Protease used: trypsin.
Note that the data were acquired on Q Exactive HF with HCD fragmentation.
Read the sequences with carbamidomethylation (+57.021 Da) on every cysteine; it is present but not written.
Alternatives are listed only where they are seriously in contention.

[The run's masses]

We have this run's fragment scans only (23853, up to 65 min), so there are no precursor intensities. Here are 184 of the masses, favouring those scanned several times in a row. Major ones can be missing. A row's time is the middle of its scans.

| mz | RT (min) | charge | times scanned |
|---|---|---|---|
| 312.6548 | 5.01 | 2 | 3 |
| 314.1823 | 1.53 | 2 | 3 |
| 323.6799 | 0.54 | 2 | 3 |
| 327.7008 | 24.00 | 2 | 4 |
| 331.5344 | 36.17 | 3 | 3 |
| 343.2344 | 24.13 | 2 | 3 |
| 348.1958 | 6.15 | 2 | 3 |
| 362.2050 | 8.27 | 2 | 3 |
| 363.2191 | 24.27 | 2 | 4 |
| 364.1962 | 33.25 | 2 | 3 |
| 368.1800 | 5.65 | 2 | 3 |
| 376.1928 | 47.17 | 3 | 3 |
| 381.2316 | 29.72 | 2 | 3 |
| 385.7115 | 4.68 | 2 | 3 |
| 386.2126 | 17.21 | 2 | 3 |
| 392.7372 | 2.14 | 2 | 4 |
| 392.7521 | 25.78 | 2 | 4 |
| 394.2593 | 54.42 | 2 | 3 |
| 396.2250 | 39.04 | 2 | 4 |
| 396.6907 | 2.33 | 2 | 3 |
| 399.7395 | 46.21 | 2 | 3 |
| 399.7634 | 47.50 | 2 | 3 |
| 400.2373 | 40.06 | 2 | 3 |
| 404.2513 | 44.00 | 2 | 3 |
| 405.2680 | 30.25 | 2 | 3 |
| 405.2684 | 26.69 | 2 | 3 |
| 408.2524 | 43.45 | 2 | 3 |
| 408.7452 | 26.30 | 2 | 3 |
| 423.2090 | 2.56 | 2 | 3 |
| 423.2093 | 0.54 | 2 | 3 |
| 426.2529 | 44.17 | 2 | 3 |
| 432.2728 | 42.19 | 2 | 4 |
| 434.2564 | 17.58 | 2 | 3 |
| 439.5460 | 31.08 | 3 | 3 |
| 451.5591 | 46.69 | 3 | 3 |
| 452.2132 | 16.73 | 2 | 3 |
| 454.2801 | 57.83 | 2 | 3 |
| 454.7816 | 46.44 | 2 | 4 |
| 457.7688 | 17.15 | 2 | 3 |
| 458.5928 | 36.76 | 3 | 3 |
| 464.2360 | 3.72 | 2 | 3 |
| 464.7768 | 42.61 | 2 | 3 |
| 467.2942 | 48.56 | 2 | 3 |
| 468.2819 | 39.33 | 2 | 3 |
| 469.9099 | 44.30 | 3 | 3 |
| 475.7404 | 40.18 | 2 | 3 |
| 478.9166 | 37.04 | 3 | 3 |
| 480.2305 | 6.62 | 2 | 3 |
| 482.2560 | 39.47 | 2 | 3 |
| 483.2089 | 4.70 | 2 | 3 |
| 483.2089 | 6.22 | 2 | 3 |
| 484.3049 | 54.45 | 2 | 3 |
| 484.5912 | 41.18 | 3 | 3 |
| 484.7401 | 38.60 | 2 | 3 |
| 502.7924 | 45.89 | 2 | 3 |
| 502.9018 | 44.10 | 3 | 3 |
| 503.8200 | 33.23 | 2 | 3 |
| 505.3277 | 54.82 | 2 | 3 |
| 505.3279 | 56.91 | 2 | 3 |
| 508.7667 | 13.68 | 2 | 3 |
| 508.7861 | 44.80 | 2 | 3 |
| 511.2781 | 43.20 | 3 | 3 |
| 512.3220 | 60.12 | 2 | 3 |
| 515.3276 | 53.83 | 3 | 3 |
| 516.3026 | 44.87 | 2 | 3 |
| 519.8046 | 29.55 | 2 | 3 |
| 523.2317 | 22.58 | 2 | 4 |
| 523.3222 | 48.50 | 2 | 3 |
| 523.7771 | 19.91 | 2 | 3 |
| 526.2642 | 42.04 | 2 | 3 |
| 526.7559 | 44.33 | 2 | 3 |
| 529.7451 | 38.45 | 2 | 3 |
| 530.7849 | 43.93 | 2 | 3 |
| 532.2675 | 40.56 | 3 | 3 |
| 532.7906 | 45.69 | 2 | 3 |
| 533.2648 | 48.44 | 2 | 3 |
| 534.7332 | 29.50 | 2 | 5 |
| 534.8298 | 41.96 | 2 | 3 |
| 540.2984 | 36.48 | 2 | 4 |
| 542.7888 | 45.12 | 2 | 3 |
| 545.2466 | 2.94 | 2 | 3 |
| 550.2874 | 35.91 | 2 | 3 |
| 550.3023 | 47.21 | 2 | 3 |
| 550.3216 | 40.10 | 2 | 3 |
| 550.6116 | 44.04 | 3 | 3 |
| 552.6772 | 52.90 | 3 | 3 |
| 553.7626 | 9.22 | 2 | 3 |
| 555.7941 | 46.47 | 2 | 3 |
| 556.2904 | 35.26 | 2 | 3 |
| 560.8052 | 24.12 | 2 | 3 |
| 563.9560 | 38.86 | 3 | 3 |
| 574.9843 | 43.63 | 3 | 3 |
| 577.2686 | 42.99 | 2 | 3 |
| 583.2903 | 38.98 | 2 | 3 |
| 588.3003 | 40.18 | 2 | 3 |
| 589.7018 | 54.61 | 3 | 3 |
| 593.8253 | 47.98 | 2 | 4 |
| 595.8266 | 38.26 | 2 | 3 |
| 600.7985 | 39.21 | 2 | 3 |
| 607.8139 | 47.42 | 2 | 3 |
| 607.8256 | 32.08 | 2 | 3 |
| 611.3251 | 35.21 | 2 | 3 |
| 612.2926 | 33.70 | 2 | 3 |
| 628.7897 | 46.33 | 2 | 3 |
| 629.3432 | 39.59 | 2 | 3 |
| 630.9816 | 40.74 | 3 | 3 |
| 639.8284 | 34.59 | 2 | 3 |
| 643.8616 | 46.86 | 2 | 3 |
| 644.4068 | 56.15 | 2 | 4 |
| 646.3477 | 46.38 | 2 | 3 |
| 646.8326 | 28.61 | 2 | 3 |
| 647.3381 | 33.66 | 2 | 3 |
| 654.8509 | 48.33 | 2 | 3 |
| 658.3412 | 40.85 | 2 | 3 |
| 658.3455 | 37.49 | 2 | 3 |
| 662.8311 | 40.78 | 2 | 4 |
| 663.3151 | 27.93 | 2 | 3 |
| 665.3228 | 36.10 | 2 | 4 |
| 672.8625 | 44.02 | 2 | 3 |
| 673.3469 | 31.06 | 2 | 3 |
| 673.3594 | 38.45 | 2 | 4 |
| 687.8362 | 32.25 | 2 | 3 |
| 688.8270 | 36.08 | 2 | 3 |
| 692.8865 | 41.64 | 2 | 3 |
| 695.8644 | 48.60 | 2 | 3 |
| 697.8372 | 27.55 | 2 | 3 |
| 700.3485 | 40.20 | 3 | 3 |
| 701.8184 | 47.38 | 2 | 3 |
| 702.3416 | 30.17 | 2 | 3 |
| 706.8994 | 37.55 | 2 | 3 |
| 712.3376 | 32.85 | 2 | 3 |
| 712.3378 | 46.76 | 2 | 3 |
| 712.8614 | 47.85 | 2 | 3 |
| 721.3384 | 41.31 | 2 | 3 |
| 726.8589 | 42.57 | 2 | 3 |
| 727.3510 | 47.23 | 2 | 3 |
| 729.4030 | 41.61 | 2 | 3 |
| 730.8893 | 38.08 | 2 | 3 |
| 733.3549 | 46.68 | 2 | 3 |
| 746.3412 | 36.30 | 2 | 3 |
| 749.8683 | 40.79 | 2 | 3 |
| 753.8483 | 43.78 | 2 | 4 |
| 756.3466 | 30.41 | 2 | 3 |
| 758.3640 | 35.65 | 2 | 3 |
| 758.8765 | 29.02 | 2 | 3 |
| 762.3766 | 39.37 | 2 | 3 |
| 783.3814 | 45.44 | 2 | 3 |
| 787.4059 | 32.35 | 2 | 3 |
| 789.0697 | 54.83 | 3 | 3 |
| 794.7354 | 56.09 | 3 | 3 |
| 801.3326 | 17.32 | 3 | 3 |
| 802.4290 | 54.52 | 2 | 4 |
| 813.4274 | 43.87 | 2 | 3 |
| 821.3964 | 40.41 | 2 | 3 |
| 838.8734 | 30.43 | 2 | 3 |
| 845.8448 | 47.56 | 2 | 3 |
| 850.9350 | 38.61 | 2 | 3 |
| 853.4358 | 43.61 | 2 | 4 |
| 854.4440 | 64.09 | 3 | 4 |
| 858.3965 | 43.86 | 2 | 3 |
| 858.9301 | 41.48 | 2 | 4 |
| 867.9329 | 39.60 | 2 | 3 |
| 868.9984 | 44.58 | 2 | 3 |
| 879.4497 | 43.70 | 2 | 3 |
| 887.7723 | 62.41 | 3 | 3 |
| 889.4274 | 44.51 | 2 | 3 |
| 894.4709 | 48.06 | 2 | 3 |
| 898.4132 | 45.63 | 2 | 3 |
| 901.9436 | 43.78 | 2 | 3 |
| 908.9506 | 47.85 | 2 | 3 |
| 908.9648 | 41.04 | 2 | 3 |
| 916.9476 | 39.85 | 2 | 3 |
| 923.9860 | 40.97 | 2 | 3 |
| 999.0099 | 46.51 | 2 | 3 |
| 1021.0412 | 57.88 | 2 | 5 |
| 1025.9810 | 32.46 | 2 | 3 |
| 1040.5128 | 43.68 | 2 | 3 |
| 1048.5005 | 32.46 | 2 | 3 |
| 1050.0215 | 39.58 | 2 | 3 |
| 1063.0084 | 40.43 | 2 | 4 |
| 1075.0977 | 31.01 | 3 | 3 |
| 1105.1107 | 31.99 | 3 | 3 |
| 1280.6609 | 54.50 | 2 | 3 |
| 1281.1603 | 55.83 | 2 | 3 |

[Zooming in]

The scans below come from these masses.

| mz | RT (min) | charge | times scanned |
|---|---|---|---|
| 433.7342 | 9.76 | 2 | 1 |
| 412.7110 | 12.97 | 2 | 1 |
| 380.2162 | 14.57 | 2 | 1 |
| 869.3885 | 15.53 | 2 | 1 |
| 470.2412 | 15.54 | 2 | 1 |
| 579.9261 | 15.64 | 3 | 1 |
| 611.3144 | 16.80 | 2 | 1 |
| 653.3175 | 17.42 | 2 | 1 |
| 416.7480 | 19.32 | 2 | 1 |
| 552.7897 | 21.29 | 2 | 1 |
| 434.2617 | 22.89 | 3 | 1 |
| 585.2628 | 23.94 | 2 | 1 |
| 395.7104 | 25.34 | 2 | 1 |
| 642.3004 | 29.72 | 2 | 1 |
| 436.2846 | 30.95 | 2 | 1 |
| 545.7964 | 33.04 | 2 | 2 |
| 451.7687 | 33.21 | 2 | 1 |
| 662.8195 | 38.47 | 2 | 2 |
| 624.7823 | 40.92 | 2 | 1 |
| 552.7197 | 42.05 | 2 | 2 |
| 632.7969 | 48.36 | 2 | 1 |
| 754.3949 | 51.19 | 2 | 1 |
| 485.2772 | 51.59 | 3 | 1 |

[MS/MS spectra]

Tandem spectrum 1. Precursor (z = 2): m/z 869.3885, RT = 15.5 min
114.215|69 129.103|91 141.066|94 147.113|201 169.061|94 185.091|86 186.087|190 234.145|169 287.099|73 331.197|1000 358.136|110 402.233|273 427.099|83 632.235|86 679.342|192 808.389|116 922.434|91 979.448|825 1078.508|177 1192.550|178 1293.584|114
Ion assignments:
y1-H2O 129.103
y1 147.113
b2-NH3 169.061
int. PS 185.091
b2 186.087
y2 234.145
int. NGD 287.099
y3 331.197
b4 358.136
y4 402.233
y7 679.342
y8 808.389
y9 922.434
y10 979.448
y11 1078.508
y12 1192.550
y13 1293.584
Rank 1: ANGDSTNVGNEGGYAPSK
ID confidence: 99%

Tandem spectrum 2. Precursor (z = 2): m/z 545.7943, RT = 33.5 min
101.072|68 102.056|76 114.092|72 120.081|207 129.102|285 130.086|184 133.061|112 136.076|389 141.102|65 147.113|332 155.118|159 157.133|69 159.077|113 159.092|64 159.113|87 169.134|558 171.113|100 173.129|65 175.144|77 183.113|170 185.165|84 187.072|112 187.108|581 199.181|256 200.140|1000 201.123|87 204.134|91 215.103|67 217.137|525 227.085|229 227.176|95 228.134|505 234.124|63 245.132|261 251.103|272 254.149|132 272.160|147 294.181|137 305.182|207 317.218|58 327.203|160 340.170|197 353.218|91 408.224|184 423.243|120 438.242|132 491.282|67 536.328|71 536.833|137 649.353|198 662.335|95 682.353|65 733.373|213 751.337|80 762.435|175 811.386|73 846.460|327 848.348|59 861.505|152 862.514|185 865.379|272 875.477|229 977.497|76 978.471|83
Ion assignments:
imm(E) 102.056
y1-H2O 129.102
y1-NH3 130.086
y1 147.113
a2 217.137
b2 245.132
y3 317.218
y6 662.335
y7 733.373
y8 846.460
y9 977.497
Rank 1: LMLASEEAVK
ID confidence: 99%

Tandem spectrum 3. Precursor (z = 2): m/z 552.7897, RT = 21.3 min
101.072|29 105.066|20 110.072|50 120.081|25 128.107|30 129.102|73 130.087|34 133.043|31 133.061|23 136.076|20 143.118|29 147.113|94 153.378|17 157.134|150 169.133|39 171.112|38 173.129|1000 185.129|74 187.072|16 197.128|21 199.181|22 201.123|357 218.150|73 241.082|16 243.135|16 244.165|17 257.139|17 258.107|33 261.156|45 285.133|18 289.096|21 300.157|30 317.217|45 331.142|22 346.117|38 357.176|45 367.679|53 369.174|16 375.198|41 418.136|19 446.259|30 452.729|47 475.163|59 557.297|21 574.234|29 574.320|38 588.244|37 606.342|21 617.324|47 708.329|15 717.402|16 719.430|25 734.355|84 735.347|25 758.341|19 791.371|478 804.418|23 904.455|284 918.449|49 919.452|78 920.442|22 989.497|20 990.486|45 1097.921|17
Ion assignments:
imm(Q) 101.072
y1-H2O 129.102
y1-NH3 130.087
imm(C(cam)) 133.043
int. IG-CO 143.118
y1 147.113
int. IG 171.112
a2 173.129
b2 201.123
y2 218.150
int. QE 258.107
int. CQ 289.096
int. EVA 300.157
y3 317.217
int. IGC 331.142
int. GCQ 346.117
int. QEV 357.176
y6^2+ 367.679
int. CQE 418.136
y4 446.259
y8^2+ 452.729
int. GCQE 475.163
y5-NH3 557.297
y5 574.320
y6 734.355
y7 791.371
y8 904.455
Rank 1: SIIGCQEVAK
ID confidence: 99%

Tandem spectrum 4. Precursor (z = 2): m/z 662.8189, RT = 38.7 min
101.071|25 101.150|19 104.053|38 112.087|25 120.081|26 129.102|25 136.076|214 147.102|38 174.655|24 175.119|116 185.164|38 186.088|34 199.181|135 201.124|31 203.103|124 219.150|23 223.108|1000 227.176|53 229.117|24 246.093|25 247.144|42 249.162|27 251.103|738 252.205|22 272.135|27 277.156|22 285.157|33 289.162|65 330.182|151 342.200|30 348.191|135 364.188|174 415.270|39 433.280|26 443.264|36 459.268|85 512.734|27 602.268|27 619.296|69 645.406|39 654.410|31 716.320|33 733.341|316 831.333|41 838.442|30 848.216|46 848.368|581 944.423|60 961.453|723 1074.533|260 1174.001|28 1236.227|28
Ion assignments: no ion series assigned
Rank 1: unknown

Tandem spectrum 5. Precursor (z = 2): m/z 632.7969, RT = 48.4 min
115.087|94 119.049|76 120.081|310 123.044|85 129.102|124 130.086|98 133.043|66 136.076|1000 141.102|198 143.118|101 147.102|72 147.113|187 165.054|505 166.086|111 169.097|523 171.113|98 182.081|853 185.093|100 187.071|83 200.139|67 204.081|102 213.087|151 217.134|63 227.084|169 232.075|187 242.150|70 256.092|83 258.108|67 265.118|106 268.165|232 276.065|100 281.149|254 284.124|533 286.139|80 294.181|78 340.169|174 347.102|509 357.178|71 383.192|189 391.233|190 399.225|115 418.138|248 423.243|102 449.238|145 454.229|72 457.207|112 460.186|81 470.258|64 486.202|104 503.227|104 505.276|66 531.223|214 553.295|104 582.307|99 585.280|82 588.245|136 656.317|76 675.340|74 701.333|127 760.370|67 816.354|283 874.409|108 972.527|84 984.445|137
Ion assignments:
imm(C(cam)) 133.043
imm(Y) 136.076
y1 182.081
a2 204.081
b2 232.075
int. ALG 242.150
int. PAV 268.165
y2 281.149
int. DPA 284.124
int. GLD 286.139
b3 347.102
int. DALG 357.178
int. GLDP 383.192
int. LGLD 399.225
b4 418.138
y4 449.238
int. CDAL 460.186
a5 503.227
b5 531.223
b6 588.245
b7 701.333
b8 816.354
b10 984.445
Rank 1: ACDALGLDPAVY
ID confidence: 99%

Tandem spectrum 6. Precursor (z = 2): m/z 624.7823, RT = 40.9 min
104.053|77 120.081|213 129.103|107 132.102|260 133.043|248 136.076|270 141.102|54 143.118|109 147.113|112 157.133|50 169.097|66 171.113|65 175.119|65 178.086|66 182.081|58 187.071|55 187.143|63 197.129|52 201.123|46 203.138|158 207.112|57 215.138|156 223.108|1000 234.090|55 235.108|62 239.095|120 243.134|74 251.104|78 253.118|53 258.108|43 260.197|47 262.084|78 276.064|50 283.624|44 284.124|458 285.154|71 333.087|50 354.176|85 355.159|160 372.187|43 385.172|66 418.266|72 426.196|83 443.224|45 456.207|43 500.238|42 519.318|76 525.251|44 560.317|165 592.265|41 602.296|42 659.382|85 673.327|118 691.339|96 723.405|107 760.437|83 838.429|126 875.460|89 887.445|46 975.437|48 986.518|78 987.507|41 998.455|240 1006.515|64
Ion assignments:
imm(F) 120.081
y1-H2O 129.103
imm(C(cam)) 133.043
imm(Y) 136.076
y1 147.113
a2 223.108
b2 251.104
y2 260.197
int. CDG 333.087
y4 418.266
y5 519.318
y7 723.405
y8 838.429
y9 998.455
Rank 1: SYCDGFTASLK
ID confidence: 99%

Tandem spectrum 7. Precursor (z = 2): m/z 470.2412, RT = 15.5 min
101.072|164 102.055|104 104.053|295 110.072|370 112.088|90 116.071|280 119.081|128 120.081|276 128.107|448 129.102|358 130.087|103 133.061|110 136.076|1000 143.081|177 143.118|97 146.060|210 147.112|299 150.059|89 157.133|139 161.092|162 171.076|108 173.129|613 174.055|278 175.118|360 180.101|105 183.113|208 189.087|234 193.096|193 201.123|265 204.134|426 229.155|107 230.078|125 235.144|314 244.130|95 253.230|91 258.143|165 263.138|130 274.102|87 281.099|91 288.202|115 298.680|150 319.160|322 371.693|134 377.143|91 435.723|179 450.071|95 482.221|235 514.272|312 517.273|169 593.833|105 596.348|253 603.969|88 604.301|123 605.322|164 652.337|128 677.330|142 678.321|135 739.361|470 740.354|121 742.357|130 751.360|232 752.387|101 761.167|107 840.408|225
Ion assignments:
y1-H2O 129.102
y1-NH3 130.087
imm(Y) 136.076
y1 147.112
a2 173.129
b2-H2O 183.113
b2 201.123
y2 204.134
int. SGI 258.143
y3 319.160
y4 482.221
y7 739.361
y8 840.408
Rank 1: VTSGIYDGK
ID confidence: 99%

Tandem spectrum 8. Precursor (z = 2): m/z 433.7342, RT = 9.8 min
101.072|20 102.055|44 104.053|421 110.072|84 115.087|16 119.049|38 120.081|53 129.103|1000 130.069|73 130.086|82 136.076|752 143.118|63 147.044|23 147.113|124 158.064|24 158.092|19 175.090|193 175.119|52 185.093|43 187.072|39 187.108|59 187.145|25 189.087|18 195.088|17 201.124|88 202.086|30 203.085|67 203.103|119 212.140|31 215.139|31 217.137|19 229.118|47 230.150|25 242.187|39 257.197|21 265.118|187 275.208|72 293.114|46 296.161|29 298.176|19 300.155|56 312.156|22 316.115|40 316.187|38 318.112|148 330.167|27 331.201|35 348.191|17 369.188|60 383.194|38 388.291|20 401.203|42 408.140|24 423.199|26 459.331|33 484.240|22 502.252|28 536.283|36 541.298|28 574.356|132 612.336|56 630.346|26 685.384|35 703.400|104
Ion assignments:
imm(E) 102.055
y1-H2O 129.103
y1-NH3 130.086
imm(Y) 136.076
y1 147.113
y2-H2O 257.197
a2 265.118
y2 275.208
b2 293.114
int. DAL 300.155
int. EDA 316.115
y3 388.291
b3 408.140
y4 459.331
y5 574.356
y6-H2O 685.384
y6 703.400
Rank 1: YEDALKK
ID confidence: 99%

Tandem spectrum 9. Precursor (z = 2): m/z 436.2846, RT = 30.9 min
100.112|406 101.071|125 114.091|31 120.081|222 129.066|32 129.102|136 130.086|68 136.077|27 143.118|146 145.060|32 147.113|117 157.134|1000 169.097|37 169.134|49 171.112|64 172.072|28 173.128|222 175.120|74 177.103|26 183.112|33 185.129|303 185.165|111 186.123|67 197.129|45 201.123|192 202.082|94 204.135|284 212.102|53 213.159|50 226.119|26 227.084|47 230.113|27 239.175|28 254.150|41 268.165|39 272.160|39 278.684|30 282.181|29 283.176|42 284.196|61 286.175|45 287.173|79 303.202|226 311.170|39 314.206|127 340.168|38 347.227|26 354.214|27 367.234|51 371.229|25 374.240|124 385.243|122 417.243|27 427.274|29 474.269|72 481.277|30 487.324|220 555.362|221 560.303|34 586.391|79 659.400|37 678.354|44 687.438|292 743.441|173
Ion assignments:
y1-H2O 129.102
y1-NH3 130.086
int. AV-CO 143.118
y1 147.113
a2 157.134
int. AV 171.112
int. TV-CO 173.128
int. TV-H2O 183.112
b2 185.129
int. VL-CO 185.165
y2-H2O 186.123
int. TV 201.123
y2 204.135
int. VL 213.159
b3-H2O 268.165
int. VLA 284.196
b3 286.175
y3 303.202
int. ITV 314.206
b4-H2O 367.234
y4 374.240
b4 385.243
precursor-H2O^2+ 427.274
y5 487.324
y6 586.391
y7 687.438
Rank 1: AITVLAVGK
ID confidence: 99%

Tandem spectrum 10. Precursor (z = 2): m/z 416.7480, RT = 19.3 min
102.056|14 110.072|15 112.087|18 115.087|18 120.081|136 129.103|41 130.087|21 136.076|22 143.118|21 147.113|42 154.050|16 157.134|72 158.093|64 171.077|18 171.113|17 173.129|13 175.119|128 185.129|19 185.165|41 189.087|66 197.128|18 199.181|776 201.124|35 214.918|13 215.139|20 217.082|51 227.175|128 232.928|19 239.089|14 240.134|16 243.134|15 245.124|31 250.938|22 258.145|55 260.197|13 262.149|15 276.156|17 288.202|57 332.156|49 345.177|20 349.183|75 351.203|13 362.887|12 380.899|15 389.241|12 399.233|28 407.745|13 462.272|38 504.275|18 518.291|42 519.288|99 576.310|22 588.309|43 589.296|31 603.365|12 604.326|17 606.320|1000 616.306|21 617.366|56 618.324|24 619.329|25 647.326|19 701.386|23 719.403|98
Ion assignments:
imm(R-NH3) 112.087
int. GI-CO 143.118
y1-NH3 158.093
int. GI 171.113
int. IS-CO 173.129
y1 175.119
a2 199.181
int. IS 201.124
b2 227.175
int. ISG-H2O 240.134
y2-NH3 245.124
int. ISG 258.145
y2 262.149
y3-NH3 332.156
int. SGIS 345.177
y3 349.183
y7-H2O^2+ 351.203
precursor-H2O^2+ 407.745
y4 462.272
y5 519.288
y6-H2O 588.309
y6-NH3 589.296
y6 606.320
y7 719.403
Rank 1: LISGISSR
ID confidence: 99%

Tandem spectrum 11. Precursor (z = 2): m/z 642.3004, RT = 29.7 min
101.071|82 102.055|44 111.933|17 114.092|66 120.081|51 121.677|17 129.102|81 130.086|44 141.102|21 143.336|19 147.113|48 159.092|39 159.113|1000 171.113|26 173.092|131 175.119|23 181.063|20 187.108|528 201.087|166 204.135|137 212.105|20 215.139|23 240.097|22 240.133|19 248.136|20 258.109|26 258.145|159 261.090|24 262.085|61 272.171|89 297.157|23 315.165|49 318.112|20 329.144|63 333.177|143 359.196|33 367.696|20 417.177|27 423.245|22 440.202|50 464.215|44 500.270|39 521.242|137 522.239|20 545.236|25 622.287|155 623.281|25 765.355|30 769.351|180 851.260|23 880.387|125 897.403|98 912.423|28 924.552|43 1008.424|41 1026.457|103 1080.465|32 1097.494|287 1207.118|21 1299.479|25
Ion assignments:
imm(Q) 101.071
imm(E) 102.055
imm(F) 120.081
y1-H2O 129.102
y1-NH3 130.086
y1 147.113
a2 159.113
int. VA 171.113
int. AE-CO 173.092
b2 187.108
int. AE 201.087
y2 204.135
int. EQ-H2O 240.097
b3-H2O 240.133
int. EQ 258.109
b3 258.145
int. ME 261.090
y3-H2O 315.165
int. GME 318.112
int. AEQ 329.144
y3 333.177
y8-H2O^2+ 440.202
y4 464.215
y5 521.242
y6 622.287
y7 769.351
y8-NH3 880.387
y9 1026.457
b10 1080.465
y10 1097.494
Rank 1: SVAEQFTGMEGK
ID confidence: 99%

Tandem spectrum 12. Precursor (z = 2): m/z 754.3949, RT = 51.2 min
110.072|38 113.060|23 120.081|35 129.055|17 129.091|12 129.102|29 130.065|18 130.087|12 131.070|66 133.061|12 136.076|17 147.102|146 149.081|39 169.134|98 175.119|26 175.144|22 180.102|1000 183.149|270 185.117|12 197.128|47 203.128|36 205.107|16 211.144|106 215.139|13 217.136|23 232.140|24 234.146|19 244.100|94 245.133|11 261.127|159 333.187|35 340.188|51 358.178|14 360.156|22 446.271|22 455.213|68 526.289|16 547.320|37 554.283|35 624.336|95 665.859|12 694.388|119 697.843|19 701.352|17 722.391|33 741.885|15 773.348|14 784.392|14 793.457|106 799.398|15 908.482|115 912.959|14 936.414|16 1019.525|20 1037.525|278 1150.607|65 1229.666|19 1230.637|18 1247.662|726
Ion assignments:
imm(F) 120.081
y1 175.119
int. PI-CO 183.149
b2-CH4SO 197.128
int. PI 211.144
int. TI 215.139
y2 232.140
b2 261.127
y3 333.187
int. PIE 340.188
b3 358.178
y4 446.271
int. PIED 455.213
y5 547.320
int. PIEDV 554.283
y11^2+ 624.336
y6 694.388
int. PIEDVF 701.352
precursor-CH4SO^2+ 722.391
y7 793.457
y8 908.482
y9 1037.525
y10 1150.607
y11-NH3 1230.637
y11 1247.662
Rank 1: LM(+15.99)PIEDVFTITGR
ID confidence: 99%

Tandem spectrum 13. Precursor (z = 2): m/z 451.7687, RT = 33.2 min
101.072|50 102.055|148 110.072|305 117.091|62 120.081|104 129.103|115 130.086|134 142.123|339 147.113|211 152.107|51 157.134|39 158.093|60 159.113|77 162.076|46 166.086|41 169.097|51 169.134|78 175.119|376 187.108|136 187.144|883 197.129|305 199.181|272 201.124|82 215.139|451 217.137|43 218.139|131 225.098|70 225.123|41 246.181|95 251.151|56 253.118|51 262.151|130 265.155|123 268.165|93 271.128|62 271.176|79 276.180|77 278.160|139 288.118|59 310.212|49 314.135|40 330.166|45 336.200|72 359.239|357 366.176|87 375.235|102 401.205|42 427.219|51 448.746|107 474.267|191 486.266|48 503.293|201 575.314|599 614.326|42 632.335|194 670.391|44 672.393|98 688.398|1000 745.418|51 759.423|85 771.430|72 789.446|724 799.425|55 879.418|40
Ion assignments:
y1-NH3 158.093
y1 175.119
a2 187.144
b2-H2O 197.129
b2 215.139
y2-NH3 271.176
int. TDA 288.118
b3-H2O 310.212
int. LTD 330.166
y3 359.239
int. LTDA 401.205
y4 474.267
y5 575.314
y6-H2O 670.391
y6 688.398
y7-H2O 771.430
y7 789.446
Rank 1: ITLTDAIR
ID confidence: 99%

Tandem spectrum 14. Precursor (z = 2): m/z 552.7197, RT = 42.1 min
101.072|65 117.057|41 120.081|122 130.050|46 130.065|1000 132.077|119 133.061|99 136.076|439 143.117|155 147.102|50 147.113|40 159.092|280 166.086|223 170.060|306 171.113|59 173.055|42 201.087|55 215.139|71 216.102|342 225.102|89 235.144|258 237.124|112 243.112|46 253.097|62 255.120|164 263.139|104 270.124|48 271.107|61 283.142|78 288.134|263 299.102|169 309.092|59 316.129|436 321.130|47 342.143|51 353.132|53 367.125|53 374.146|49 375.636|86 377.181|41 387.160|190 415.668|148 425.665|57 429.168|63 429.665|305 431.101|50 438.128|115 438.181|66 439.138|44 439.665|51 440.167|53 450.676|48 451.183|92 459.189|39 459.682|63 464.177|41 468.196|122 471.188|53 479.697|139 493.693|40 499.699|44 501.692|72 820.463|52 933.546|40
Ion assignments: no ion series assigned
Rank 1: no peptide assigned

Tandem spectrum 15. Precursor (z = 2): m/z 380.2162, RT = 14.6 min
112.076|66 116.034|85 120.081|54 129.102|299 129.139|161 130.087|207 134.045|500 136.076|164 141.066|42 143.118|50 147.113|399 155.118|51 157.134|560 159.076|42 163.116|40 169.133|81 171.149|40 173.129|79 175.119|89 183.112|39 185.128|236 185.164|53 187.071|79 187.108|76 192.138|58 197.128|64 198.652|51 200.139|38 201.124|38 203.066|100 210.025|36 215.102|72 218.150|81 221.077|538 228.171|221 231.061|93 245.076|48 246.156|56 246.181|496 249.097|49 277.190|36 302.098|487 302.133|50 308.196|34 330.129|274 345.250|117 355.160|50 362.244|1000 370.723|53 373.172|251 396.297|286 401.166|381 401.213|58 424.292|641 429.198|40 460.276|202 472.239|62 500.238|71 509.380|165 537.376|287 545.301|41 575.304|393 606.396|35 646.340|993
Ion assignments:
y1-H2O 129.102
y1-NH3 130.087
y1 147.113
a2 157.134
b2 185.128
y2-H2O 228.171
y2 246.181
int. ADD 302.098
int. DDV 330.129
y3 345.250
int. ADDV 401.166
int. DDVV 429.198
y4 460.276
y5 575.304
y6 646.340
Rank 1: IADDVVK
ID confidence: 99%

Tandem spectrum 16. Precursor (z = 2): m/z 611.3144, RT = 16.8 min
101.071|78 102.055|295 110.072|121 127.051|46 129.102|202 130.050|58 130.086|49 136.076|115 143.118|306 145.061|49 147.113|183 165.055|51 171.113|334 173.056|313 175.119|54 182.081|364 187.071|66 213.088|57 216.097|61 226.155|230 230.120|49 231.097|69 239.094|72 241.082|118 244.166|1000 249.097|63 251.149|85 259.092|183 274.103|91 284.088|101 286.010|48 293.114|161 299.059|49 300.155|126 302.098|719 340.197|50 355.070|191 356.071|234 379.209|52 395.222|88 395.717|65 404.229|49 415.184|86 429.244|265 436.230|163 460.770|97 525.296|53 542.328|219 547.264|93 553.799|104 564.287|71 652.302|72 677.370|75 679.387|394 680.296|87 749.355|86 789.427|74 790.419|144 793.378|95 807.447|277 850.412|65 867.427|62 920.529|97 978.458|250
Ion assignments:
imm(Q) 101.071
imm(E) 102.055
imm(H) 110.072
y1-H2O 129.102
y1-NH3 130.086
int. LG-CO 143.118
a2 145.061
y1 147.113
int. LG 171.113
b2 173.056
int. GE 187.071
y2-H2O 226.155
y2 244.166
int. HL 251.149
a3 274.103
b3-H2O 284.088
int. GEI 300.155
b3 302.098
y6^2+ 340.197
int. IQH 379.209
y7-NH3^2+ 395.717
y7^2+ 404.229
b4 415.184
y4 429.244
int. QHLG 436.230
y8^2+ 460.770
y9^2+ 525.296
y5 542.328
y10^2+ 553.799
a6 652.302
y6 679.387
b6 680.296
y7-NH3 790.419
b7 793.378
y7 807.447
b8 850.412
y8 920.529
b9 978.458
Rank 1: DGEIQHLGQPK
ID confidence: 99%

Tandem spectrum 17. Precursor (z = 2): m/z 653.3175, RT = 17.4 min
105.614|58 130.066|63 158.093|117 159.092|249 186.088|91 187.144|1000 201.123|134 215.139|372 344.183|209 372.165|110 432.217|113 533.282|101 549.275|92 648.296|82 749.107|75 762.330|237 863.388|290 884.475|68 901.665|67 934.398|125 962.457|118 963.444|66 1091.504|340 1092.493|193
Ion assignments:
y1-NH3 158.093
a2 187.144
int. VT 201.123
b2 215.139
b3 344.183
y4 432.217
y6 648.296
y8 863.388
y9 962.457
y10 1091.504
Rank 1: TIEVTNTDAEGR
ID confidence: 99%

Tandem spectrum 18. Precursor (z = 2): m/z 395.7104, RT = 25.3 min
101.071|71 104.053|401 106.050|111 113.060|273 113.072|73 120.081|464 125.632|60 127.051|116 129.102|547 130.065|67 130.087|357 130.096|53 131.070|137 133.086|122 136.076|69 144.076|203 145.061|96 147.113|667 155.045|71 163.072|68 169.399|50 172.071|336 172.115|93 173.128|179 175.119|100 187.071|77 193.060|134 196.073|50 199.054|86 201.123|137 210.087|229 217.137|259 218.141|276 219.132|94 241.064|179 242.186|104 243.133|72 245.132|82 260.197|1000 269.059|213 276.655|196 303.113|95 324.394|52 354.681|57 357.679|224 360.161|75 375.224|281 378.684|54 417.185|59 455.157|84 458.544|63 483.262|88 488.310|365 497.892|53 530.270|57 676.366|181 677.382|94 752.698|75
Ion assignments:
imm(M) 104.053
y1-H2O 129.102
y1-NH3 130.087
a2 144.076
y1 147.113
b2-NH3 155.045
b2 172.071
y2-H2O 242.186
y2 260.197
b3 303.113
int. MID 360.161
y3 375.224
y4 488.310
y6 676.366
Rank 1: NGMIDLK
ID confidence: 99%

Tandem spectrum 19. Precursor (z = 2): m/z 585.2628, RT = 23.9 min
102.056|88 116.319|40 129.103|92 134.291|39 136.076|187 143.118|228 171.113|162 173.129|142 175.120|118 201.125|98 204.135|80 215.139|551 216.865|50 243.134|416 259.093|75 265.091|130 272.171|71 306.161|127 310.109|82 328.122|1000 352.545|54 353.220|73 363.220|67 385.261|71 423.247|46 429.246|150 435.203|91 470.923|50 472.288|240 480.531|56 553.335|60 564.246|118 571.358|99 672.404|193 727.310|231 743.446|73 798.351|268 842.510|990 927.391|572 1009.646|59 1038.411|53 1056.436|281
Ion assignments:
imm(E) 102.056
imm(Y) 136.076
y1 175.120
a2 215.139
b2 243.134
y2 306.161
y3 435.203
y4 564.246
y5 727.310
y6 798.351
y7 927.391
y8 1056.436
Rank 1: IEEAYEEMR
ID confidence: 99%

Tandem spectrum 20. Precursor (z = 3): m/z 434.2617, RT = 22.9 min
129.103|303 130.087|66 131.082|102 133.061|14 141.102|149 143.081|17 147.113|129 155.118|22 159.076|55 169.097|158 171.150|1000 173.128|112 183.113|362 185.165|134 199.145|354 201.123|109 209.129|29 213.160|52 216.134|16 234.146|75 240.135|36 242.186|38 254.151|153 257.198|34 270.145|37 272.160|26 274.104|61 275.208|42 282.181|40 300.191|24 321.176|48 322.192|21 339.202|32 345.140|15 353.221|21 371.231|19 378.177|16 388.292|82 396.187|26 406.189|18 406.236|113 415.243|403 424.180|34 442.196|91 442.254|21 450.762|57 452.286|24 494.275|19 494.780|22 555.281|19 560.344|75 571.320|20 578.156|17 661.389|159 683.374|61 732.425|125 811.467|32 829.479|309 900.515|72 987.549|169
Ion assignments: no ion series assigned
Rank 1: none found

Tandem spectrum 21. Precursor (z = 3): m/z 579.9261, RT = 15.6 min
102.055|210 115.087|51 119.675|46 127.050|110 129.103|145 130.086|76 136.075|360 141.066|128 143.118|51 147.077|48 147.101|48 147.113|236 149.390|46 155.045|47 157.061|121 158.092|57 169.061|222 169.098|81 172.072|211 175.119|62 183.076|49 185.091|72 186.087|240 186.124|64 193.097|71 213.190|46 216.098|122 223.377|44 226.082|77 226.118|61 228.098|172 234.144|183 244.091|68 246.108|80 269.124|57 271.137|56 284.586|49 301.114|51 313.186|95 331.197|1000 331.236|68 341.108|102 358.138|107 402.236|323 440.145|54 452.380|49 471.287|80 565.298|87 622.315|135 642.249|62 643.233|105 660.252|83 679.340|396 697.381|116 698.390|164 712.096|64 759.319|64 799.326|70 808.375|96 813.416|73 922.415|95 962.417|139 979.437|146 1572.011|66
Same neutral mass as scan 1, in a different charge state and at about the same time. The peaks in common include that scan's y1, y2, y3, y4, y7, y8, y9 and y10.
Ion assignments:
imm(E) 102.055
y1-H2O 129.103
y1-NH3 130.086
imm(Y) 136.075
y1 147.113
a2 158.092
b2-NH3 169.061
int. AP 169.098
int. NG 172.072
int. PS 185.091
b2 186.087
int. TN 216.098
b3-NH3 226.082
y2 234.144
int. NE 244.091
int. NVG 271.137
int. GNE 301.114
y3-H2O 313.186
y3 331.197
b4-NH3 341.108
b4 358.138
y4 402.236
y5 565.298
y6 622.315
b7-H2O 642.249
b7-NH3 643.233
b7 660.252
y7 679.340
b8 759.319
b9-NH3 799.326
y8 808.375
y9 922.415
y10-NH3 962.417
y10 979.437
Rank 1: ANGDSTNVGNEGGYAPSK
ID confidence: 99%

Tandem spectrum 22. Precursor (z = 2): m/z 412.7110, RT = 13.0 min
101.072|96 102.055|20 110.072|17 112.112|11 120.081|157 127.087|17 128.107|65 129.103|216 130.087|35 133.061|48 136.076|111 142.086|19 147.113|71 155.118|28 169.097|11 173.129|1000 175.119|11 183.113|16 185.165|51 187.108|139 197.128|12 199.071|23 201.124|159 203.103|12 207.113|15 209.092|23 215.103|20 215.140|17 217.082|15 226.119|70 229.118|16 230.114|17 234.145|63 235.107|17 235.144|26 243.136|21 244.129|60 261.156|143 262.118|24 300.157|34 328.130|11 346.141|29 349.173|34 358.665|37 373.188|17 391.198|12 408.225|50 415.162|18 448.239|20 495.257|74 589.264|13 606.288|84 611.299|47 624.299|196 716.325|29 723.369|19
Ion assignments:
imm(E) 102.055
imm(F) 120.081
y1-H2O 129.103
y1-NH3 130.087
y1 147.113
a2 173.129
b2-H2O 183.113
int. ES-H2O 199.071
b2 201.124
int. SF-CO 207.113
int. ES 217.082
int. VE 229.118
int. SF 235.107
y2-NH3 244.129
y2 261.156
int. FN 262.118
y3-NH3 391.198
y3 408.225
y4 495.257
y5-H2O 606.288
y5 624.299
y6 723.369
Rank 1: TVESFNK
ID confidence: 99%

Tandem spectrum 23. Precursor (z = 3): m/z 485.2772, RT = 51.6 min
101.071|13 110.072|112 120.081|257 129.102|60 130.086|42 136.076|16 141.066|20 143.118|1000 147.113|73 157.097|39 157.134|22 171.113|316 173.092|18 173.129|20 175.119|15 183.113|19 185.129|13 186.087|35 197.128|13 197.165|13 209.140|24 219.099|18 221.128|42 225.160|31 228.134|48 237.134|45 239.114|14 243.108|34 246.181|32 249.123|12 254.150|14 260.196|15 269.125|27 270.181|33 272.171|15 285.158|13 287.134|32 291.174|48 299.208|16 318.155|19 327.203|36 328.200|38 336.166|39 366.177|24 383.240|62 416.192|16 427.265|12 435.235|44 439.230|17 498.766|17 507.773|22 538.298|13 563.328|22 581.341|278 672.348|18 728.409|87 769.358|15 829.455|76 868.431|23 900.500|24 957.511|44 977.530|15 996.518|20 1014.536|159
Ion assignments:
imm(H) 110.072
imm(F) 120.081
y1-H2O 129.102
y1-NH3 130.086
a2 143.118
y1 147.113
int. VG 157.097
b2 171.113
int. AT 173.092
int. GGA 186.087
int. HV-CO 209.140
int. TF-CO 221.128
int. GIG 228.134
int. HV 237.134
int. TH 239.114
y2 246.181
int. TF 249.123
b3 270.181
int. GIGG 285.158
int. GGAT 287.134
y5^2+ 291.174
a4 299.208
int. PTH-H2O 318.155
b4 327.203
int. PTH 336.166
y3 383.240
int. PTHV 435.235
y10-H2O^2+ 498.766
y10^2+ 507.773
y5-H2O 563.328
y5 581.341
y6 728.409
y7 829.455
y8 900.500
y9 957.511
y10-H2O 996.518
y10 1014.536
Rank 1: GIVGIGGATFPTHVK
ID confidence: 99%

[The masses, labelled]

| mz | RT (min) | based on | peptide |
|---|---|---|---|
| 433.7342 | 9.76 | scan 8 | YEDALKK |
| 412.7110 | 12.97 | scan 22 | TVESFNK |
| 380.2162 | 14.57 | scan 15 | IADDVVK |
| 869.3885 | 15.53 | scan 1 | ANGDSTNVGNEGGYAPSK |
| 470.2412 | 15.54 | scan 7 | VTSGIYDGK |
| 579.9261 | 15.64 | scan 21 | ANGDSTNVGNEGGYAPSK |
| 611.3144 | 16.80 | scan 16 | DGEIQHLGQPK |
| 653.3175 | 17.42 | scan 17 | TIEVTNTDAEGR |
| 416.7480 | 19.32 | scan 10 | LISGISSR |
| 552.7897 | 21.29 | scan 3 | SIIGCQEVAK |
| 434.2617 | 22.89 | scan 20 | unknown |
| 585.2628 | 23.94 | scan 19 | IEEAYEEMR |
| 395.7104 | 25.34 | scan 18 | NGMIDLK |
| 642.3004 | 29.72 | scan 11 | SVAEQFTGMEGK |
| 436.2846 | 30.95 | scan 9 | AITVLAVGK |
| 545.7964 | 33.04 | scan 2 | LMLASEEAVK |
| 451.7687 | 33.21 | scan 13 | ITLTDAIR |
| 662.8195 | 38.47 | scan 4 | unknown |
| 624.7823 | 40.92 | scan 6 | SYCDGFTASLK |
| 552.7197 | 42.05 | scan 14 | unknown |
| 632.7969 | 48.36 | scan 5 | ACDALGLDPAVY |
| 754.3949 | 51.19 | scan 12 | LM(+15.99)PIEDVFTITGR |
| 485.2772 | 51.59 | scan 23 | GIVGIGGATFPTHVK |